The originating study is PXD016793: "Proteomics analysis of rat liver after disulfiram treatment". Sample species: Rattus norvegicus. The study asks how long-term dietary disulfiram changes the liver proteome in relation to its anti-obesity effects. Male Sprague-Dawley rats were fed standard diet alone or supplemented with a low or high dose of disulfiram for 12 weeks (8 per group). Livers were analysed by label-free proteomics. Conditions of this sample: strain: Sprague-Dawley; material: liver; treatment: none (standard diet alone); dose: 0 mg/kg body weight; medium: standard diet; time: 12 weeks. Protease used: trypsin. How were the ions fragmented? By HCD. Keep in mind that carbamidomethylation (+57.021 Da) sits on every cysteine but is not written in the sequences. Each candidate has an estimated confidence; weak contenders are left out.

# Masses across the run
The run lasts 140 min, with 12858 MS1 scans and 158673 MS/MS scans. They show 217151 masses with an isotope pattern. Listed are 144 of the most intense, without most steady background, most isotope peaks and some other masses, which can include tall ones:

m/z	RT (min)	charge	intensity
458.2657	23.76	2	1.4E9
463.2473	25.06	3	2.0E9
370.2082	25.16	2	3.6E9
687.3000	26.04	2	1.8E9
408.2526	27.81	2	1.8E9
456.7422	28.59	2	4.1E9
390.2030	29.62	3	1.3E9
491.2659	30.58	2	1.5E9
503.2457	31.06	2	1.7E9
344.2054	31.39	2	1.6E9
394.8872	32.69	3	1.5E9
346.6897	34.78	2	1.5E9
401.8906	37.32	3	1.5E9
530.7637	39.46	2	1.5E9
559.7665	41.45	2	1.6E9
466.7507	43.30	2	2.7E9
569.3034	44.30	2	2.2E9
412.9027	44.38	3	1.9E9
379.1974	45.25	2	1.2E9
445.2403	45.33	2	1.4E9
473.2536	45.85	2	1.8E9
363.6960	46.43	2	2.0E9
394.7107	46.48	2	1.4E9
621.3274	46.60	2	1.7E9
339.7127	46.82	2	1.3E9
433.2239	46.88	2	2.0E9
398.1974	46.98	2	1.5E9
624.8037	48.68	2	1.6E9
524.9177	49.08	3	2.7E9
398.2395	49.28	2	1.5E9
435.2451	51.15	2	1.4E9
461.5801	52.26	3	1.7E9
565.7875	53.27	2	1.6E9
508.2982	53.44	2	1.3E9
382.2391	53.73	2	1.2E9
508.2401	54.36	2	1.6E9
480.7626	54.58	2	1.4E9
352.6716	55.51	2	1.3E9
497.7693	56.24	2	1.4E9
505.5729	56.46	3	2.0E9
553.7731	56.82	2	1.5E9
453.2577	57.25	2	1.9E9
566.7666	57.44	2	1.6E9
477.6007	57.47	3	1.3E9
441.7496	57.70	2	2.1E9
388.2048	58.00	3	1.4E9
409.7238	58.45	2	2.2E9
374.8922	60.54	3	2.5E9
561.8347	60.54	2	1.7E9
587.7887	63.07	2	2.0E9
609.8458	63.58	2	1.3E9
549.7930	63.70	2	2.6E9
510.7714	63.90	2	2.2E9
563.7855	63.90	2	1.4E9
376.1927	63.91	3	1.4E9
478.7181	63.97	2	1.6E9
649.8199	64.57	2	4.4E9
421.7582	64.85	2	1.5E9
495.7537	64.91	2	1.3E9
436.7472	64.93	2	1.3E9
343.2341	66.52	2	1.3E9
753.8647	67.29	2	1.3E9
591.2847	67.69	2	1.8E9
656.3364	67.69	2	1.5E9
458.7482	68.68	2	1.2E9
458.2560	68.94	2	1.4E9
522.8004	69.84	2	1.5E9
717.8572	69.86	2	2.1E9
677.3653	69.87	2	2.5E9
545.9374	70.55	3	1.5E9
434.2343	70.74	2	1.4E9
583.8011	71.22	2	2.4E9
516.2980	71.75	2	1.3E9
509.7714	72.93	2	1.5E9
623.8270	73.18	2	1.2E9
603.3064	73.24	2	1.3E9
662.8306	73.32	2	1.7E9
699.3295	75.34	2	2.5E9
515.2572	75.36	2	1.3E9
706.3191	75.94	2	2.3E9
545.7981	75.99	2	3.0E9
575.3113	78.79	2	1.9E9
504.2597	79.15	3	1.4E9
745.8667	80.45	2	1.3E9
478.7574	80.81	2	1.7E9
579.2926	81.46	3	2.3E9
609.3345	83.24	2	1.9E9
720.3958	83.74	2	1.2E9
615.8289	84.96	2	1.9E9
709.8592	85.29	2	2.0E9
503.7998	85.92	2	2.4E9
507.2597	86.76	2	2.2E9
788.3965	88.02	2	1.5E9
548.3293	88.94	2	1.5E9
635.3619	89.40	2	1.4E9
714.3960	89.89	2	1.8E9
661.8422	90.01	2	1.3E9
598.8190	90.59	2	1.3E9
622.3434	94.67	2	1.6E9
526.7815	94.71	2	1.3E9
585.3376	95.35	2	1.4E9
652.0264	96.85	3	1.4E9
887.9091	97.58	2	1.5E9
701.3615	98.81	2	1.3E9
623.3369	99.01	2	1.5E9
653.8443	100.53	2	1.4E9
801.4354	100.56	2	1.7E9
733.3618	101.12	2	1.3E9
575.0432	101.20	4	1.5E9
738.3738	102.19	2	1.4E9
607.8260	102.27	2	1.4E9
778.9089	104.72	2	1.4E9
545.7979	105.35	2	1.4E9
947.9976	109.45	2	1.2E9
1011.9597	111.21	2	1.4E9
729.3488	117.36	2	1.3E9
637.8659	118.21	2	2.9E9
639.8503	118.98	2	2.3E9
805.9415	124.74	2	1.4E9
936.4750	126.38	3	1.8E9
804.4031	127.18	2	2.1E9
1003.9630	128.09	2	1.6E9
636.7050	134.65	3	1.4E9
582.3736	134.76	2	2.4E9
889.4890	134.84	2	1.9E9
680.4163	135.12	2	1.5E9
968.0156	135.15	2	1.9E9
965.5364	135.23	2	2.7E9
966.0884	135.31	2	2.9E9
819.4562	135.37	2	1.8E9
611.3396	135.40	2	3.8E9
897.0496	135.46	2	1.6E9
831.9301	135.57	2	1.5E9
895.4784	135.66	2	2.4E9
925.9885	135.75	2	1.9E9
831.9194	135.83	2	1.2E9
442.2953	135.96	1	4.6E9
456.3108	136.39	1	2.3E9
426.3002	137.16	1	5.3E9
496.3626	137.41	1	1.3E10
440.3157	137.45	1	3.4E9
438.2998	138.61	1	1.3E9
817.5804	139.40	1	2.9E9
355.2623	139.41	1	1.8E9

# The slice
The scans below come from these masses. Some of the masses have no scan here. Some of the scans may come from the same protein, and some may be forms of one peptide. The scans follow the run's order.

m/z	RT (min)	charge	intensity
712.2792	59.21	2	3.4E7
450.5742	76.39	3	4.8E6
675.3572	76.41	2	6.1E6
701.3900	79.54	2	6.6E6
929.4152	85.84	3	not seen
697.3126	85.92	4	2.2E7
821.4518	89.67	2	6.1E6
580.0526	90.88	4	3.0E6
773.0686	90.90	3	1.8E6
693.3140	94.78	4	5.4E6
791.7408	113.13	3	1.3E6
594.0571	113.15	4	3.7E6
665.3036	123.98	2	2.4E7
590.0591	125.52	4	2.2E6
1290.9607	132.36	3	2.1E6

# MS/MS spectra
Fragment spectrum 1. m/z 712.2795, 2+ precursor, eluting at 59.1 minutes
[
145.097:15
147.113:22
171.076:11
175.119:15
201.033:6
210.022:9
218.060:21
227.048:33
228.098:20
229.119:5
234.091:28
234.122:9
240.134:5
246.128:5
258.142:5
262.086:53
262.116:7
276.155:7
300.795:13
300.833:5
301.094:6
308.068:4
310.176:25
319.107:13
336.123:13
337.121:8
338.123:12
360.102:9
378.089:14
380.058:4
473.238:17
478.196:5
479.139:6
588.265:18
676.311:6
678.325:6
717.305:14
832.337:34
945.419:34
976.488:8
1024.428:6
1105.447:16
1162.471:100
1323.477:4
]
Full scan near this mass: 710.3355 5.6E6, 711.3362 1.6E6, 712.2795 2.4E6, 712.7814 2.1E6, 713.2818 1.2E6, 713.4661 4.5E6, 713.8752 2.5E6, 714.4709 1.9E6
Call: TCGCLDEDYYK
Posterior probability: 99%
Other candidates: none close
Peaks accounted for: y9 at 1162.47, b2 at 262.09, y6 at 832.34, y7 at 945.42, a2 at 234.09, y2 at 310.18, y1 at 147.11, int(CG) at 218.06, y4 at 588.27, y3 at 473.24, y8 at 1105.45, y5 at 717.31, int(CGC) at 378.09, b3 at 319.11, int(DED) at 360.10, b4 at 479.14, b3-H2O at 301.09, int(LD) at 229.12

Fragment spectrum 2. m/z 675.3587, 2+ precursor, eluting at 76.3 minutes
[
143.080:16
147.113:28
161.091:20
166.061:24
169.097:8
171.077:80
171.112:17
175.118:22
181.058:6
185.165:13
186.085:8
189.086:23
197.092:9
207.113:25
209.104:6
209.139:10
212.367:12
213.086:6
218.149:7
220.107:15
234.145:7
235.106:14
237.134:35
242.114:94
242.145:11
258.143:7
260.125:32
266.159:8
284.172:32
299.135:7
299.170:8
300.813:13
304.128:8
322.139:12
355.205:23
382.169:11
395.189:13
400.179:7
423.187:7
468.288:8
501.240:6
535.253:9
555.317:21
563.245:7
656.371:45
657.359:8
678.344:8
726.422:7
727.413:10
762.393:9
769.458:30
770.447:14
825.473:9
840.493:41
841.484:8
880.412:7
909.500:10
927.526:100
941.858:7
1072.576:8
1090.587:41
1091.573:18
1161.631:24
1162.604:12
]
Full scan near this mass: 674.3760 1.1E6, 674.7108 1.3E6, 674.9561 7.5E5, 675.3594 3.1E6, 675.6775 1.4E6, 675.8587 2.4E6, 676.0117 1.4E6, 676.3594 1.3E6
Call: STAYSALTSIAHK
Posterior probability: 99%
Other candidates: none close
Peaks accounted for: y9 at 927.53, b3-H2O at 242.11, b2-H2O at 171.08, y6 at 656.37, y10 at 1090.59, y8 at 840.49, y2 at 284.17, b3 at 260.13, y7 at 769.46, y1 at 147.11, int(AY-CO) at 207.11, y11 at 1161.63, b2 at 189.09, y3 at 355.21, y5 at 555.32, a2 at 161.09, int(AY) at 235.11, int(AYS) at 322.14, y10-H2O at 1072.58, int(AYS-H2O) at 304.13, y2-H2O at 266.16, y4 at 468.29, b6-H2O at 563.25, b4 at 423.19, int(AH) at 209.10

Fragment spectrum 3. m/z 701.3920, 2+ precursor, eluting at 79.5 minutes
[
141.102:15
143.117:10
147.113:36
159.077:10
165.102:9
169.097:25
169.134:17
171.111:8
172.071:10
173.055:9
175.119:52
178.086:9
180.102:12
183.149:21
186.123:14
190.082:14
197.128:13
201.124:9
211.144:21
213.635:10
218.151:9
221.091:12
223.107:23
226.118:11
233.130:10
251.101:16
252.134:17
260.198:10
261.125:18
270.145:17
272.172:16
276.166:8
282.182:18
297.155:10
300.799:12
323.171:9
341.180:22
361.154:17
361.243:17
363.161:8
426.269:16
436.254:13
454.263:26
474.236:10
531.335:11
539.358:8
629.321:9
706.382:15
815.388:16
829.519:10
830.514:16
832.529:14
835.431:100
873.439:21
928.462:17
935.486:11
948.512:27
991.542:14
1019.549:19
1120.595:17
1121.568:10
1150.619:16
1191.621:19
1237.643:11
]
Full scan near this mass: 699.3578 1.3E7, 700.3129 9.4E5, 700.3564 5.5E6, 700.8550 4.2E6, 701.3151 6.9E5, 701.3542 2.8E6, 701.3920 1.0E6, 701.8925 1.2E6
Call: LPATALPTQQYAK
Posterior probability: 99%
Other candidates: none close
Peaks accounted for: y7 at 835.43, y1 at 147.11, y8 at 948.51, b5 at 454.26, int(PATA) at 341.18, b2 at 211.14, a2 at 183.15, y11 at 1191.62, y9 at 1019.55, b3 at 282.18, y10 at 1120.60, int(PAT-H2O) at 252.13, int(PAT) at 270.15, a5 at 426.27, b5-H2O at 436.25, b12-H2O at 1237.64, y2 at 218.15, y2-NH3 at 201.12

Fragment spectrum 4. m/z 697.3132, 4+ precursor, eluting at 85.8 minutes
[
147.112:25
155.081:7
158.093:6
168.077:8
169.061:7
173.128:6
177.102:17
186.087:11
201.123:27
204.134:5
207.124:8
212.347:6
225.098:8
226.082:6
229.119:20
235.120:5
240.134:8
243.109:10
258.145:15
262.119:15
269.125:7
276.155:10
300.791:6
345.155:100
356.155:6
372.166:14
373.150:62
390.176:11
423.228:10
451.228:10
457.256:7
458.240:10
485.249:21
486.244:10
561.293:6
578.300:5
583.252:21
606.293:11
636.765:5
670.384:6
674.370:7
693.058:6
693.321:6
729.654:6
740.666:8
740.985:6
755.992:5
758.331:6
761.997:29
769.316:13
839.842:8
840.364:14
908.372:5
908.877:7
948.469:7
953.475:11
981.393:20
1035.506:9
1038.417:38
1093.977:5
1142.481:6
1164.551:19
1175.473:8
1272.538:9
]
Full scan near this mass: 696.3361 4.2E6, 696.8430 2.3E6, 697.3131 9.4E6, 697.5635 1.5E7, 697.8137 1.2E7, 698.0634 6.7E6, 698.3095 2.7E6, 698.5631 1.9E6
Call: QGGFLPGGGSLHSAM[+15.9949]TPHGPDADCFEK
Posterior probability: 99%
Other candidates: none close
Peaks accounted for: b4-NH3 at 373.15, y9 at 1038.42, y22+++ at 762.00, int(SL) at 201.12, y1 at 147.11, y4 at 583.25, b5-H2O at 485.25, y8 at 981.39, int(GGF) at 262.12, y2-H2O at 258.15, b4-H2O at 372.17, y6 at 769.32, b2 at 186.09, b11-H2O at 953.48, b4 at 390.18, y3 at 423.23, y2 at 276.16, b3 at 243.11, y11 at 1272.54, y15++ at 839.84, b3-H2O at 225.10, int(PH-CO) at 207.12, y10 at 1175.47, b2-H2O at 168.08, int(PG) at 155.08, int(PGGG) at 269.13, y16++ iso1 at 908.88, b2-NH3 at 169.06, y22++ at 1142.48, prec-NH3++++ at 693.06, y21+++ at 729.65, a2 at 158.09, int(SL-CO) at 173.13, int(PGGGS) at 356.16, b3-NH3 at 226.08, y11++ at 636.77, y21++ at 1093.98, int(PH) at 235.12, y16++ at 908.37

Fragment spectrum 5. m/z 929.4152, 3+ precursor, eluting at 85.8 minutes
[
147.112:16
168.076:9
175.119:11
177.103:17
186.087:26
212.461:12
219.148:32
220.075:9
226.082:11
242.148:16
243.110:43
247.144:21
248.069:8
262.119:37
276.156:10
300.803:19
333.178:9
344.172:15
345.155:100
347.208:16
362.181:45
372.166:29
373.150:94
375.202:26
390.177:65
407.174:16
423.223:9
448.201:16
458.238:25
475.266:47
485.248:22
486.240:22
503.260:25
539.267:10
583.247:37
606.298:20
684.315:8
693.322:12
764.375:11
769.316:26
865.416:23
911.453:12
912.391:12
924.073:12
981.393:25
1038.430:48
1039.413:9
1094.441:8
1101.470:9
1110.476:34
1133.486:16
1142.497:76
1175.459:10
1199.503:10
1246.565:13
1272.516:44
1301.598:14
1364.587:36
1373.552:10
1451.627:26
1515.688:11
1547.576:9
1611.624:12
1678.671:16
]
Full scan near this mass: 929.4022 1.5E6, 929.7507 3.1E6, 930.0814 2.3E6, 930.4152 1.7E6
Same neutral mass as scan 4, in a different charge state and at about the same time. The peaks in common include that scan's y3, y4, y6, y8, y9, y10, y11 and y22++.
Call: QGGFLPGGGSLHSAM[+15.9949]TPHGPDADCFEK
Posterior probability: 99%
Other candidates: none close
Peaks accounted for: b4-NH3 at 373.15, y22++ at 1142.50, b4 at 390.18, y9 at 1038.43, a5 at 475.27, a4 at 362.18, y11 at 1272.52, b3 at 243.11, y4 at 583.25, int(GGF) at 262.12, b4-H2O at 372.17, y6 at 769.32, b2 at 186.09, int(GGFL) at 375.20, b5 at 503.26, y8 at 981.39, b5-NH3 at 486.24, b5-H2O at 485.25, y1 at 147.11, y15 at 1678.67, y22-H2O++ at 1133.49, b3-NH3 at 226.08, y2 at 276.16, y10 at 1175.46, y12 at 1373.55, y3 at 423.22, b2-H2O at 168.08

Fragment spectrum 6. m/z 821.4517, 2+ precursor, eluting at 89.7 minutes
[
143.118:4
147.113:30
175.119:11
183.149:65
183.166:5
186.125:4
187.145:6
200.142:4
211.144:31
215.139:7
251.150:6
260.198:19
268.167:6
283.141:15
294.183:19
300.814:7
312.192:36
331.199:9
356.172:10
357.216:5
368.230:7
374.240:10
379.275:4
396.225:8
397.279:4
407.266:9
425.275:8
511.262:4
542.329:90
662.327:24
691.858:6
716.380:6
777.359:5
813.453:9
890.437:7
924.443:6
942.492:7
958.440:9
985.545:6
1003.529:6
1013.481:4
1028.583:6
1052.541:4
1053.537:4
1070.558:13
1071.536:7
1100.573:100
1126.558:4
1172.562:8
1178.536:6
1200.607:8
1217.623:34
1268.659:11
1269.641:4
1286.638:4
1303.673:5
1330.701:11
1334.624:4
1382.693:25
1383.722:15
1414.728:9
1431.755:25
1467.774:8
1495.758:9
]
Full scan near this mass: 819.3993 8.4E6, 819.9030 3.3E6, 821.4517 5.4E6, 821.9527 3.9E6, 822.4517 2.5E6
Call: unknown

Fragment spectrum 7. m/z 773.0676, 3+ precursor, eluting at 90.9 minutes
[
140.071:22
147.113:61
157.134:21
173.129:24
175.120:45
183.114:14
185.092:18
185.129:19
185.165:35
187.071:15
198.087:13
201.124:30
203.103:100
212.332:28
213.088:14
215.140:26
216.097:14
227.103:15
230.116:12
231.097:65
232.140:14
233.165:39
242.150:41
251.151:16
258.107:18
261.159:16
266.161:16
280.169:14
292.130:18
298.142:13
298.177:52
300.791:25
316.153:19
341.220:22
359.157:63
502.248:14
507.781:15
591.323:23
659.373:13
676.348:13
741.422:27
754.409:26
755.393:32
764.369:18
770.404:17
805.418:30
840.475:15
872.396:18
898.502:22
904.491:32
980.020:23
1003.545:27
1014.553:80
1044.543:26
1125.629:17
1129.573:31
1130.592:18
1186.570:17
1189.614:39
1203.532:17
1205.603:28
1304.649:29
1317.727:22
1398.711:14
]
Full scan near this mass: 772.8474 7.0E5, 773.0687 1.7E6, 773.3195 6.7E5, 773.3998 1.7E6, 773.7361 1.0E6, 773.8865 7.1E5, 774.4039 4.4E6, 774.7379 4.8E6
Call: TEQYVELHKGEVVDVM[+15.9949]VIGR
Posterior probability: 99%
Other candidates: none close
Peaks accounted for: a2 at 203.10, b2 at 231.10, b3 at 359.16, y1 at 175.12, y11 at 1189.61, y8 at 904.49, y7 at 805.42, y7-CH4SO at 741.42, y9 at 1003.55, y17++ at 980.02, y5 at 591.32, y16++ at 898.50, y12 at 1317.73, y11-CH4SO at 1125.63, b2-H2O at 213.09, y2 at 232.14, y12++ at 659.37

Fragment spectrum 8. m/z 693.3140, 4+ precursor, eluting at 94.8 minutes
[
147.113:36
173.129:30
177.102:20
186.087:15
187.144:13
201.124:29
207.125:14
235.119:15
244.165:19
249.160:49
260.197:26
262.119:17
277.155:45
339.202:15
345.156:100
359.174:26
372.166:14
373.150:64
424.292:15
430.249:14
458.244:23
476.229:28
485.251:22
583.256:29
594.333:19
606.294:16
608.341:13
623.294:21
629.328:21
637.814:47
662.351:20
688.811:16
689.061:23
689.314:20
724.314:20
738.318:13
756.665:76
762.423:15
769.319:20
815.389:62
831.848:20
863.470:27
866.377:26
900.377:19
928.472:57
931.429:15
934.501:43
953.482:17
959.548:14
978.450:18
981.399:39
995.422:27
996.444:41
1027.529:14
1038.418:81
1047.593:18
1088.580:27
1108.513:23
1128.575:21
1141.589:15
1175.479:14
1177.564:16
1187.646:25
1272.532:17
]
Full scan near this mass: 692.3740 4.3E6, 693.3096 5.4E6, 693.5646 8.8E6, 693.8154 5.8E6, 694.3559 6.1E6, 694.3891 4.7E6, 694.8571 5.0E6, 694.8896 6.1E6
Compared with scan 4, this peptide measures about 16.00 Da lighter. The peaks in common include scan 4's b2, y1, y4, y6, y8, y9, y10 and y11. Moved by the same mass, divided by the ion's charge: that scan's y15++ to 831.85, y16++ to 900.38, y21+++ to 724.31, y22+++ to 756.67.
Call: QGGFLPGGGSLHSAMTPHGPDADCFEK
Posterior probability: 90%
Other candidates: none close
Peaks accounted for: y9 at 1038.42, y22+++ at 756.67, b4-NH3 at 373.15, y8 at 981.40, y1 at 147.11, y4 at 583.26, prec-NH3++++ at 689.06, b5-H2O at 485.25, y6 at 769.32, prec-NH3++++ iso1 at 689.31, y15++ at 831.85, y21+++ at 724.31, y16++ at 900.38, b11-H2O at 953.48, y11 at 1272.53, int(GGF) at 262.12, prec-H2O++++ at 688.81, b2 at 186.09, y10 at 1175.48, b4-H2O at 372.17
Likely interfering peptide: YLLEQDFPGM[+15.9949]R (2+, m/z 692.83): b2 at 277.16, y4 at 476.23, y5 at 623.29, y7 at 866.38, y8 at 995.42, y9 at 1108.51

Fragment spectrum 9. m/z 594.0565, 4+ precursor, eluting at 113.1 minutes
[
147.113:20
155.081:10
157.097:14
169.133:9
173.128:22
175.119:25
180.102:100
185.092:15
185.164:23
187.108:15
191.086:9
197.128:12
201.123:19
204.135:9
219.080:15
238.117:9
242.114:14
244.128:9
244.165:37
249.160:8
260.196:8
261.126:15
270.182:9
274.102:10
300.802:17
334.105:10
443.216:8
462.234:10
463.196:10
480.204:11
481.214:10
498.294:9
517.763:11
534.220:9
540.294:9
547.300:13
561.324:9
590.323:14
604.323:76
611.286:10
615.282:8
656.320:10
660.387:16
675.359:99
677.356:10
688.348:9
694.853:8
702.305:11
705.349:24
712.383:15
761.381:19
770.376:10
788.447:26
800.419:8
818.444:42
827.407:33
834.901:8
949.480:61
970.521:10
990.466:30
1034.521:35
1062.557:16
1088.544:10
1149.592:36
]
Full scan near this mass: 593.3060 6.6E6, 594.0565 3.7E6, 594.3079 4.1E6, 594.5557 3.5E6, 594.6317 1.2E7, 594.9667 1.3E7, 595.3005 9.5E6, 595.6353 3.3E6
Call: VGILDVDLCGPSIPHM[+15.9949]LHAQGK
Posterior probability: 90%
Other candidates: none close
Peaks accounted for: y9 at 1034.52, y1 at 147.11, b7 at 712.38, y2-NH3 at 187.11, b2 at 157.10, y9++ at 517.76, y9-CH4SO at 970.52, y5 at 540.29, b5 at 498.29, b3 at 270.18, y2 at 204.14, y7 at 800.42, y13++ at 694.85

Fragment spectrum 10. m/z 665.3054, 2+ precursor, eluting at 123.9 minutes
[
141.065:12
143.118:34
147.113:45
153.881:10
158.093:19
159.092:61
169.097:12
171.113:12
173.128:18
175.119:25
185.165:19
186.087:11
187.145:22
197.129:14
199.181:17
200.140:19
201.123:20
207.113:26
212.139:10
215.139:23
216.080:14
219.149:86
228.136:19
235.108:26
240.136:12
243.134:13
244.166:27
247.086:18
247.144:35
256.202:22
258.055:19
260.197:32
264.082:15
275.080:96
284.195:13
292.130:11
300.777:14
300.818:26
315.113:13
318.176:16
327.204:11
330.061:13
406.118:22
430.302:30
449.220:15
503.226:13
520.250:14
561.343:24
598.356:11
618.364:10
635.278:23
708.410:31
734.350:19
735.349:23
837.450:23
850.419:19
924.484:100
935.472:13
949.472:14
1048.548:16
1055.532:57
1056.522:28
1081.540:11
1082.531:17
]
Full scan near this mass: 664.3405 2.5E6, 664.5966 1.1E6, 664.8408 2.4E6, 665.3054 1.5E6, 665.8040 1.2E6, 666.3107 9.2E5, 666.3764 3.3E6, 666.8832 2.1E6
Call: NCMSEFMGLIK
Posterior probability: 99%
Other candidates: none close
Peaks accounted for: y8 at 924.48, b2 at 275.08, y9 at 1055.53, y1 at 147.11, y2 at 260.20, y6 at 708.41, y4 at 430.30, y5 at 561.34, y7 at 837.45, b3 at 406.12, b2-NH3 at 258.06, a2 at 247.09, int(FMGL) at 449.22, int(GLI) at 284.20

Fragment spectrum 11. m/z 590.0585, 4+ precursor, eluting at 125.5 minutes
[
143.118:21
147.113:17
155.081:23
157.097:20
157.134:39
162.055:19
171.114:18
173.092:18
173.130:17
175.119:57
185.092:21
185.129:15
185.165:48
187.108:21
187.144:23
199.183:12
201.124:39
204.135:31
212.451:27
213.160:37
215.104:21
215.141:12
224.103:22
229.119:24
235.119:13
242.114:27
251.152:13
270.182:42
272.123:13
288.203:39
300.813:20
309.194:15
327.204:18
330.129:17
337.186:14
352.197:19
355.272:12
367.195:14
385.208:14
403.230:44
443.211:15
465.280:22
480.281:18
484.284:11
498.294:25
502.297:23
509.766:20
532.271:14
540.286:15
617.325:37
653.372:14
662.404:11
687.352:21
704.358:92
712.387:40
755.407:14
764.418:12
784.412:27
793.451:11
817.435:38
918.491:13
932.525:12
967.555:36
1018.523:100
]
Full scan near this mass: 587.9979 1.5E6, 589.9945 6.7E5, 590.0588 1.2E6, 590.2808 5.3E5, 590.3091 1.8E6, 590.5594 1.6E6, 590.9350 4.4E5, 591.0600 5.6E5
Against scan 9, this peptide measures about 15.99 Da lighter. Shared peaks include that scan's b2, b3, b5, b7, y1, y2 and y5. Moved by the same mass, divided by the ion's charge: scan 9's y7 to 784.41, y9 to 1018.52, y9++ to 509.77.
Call: VGILDVDLCGPSIPHMLHAQGK
Posterior probability: 99%
Other candidates: none close
Peaks accounted for: y9 at 1018.52, y4 at 403.23, b3 at 270.18, b7 at 712.39, y2 at 204.14, int(GPS) at 242.11, y7 at 784.41, b5 at 498.29, int(GPS-H2O) at 224.10, y2-NH3 at 187.11, y9++ at 509.77, b2 at 157.10, b5-H2O at 480.28, y1 at 147.11, int(DVD) at 330.13, y5 at 540.29, int(LDVD) at 443.21, y6 at 653.37

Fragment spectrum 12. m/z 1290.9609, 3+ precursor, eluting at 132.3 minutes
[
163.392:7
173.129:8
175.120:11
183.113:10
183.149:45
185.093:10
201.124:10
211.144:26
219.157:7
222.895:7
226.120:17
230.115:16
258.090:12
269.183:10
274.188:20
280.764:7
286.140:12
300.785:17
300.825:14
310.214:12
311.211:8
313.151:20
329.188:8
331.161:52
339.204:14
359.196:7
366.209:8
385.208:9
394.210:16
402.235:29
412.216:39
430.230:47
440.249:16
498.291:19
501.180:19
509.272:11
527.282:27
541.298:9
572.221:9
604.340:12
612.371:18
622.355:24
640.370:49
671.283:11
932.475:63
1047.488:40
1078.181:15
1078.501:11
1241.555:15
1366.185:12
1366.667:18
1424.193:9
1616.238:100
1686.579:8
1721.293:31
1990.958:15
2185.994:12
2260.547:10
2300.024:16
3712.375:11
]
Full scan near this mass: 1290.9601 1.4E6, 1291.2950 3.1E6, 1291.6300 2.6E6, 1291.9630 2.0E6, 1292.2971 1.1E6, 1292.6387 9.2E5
Call: VTTGAPIPCGADAVVQVEDTELIRESDDGTEELEVR
Posterior probability: 90%
Other candidates: none close
Peaks accounted for: y29++ at 1616.24, y8 at 932.48, int(TTGA) at 331.16, b7 at 640.37, b5 at 430.23, int(PI-CO) at 183.15, y9 at 1047.49, b5-H2O at 412.22, y31++ at 1721.29, a5 at 402.24, b6 at 527.28, int(PI) at 211.14, b7-H2O at 622.36, y2 at 274.19, int(PCGAD) at 501.18, a7 at 612.37, int(GAP) at 226.12, int(TGA) at 230.12, y17 at 1990.96, int(GAPI) at 339.20, int(DAV) at 286.14, y24++ at 1366.19, int(PC) at 258.09, y1 at 175.12, b6-H2O at 509.27, b2 at 201.12, b2-H2O at 183.11, int(DAVV) at 385.21, a2 at 173.13, b4 at 359.20

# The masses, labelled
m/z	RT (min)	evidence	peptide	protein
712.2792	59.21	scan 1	TCGCLDEDYYK	Hgd
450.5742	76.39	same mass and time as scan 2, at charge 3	STAYSALTSIAHK	Nubp2
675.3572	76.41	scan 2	STAYSALTSIAHK	Nubp2
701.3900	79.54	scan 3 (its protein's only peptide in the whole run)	LPATALPTQQYAK	AKT1 substrate 1 (Proline-rich) (Predicted), isoform CRA_e (A6JAT0) (rests on one peptide)
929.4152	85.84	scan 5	QGGFLPGGGSLHSAM[+15.9949]TPHGPDADCFEK	Hgd
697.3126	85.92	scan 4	QGGFLPGGGSLHSAM[+15.9949]TPHGPDADCFEK	Hgd
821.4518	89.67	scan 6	not assigned	-
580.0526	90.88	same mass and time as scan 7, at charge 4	TEQYVELHKGEVVDVM[+15.9949]VIGR	Gphn
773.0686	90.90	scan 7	TEQYVELHKGEVVDVM[+15.9949]VIGR	Gphn
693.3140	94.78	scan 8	QGGFLPGGGSLHSAMTPHGPDADCFEK	Hgd
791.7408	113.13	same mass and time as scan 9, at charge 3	VGILDVDLCGPSIPHM[+15.9949]LHAQGK	Nubp2
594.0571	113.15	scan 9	VGILDVDLCGPSIPHM[+15.9949]LHAQGK	Nubp2
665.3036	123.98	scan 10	NCMSEFMGLIK	Hgd
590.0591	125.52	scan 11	VGILDVDLCGPSIPHMLHAQGK	Nubp2
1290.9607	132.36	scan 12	VTTGAPIPCGADAVVQVEDTELIRESDDGTEELEVR	Gphn

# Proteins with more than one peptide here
- Scans 1, 4, 5, 8 and 10: 3 peptides of Homogentisate 1,2-dioxygenase (Hgd, A6IR88). These scans cover residues 337-347, 354-380 and 415-425 of its 445 residues.
- Scans 2, 9 and 11: 2 peptides of Cytosolic Fe-S cluster assembly factor NUBP2 (Nubp2, Q68FS1). These scans cover residues 46-67 and 249-261 of its 271 residues.
- Scans 7 and 12: 2 peptides of Gephyrin (Gphn, Q03555). These scans cover residues 443-478 and 748-767 of its 768 residues.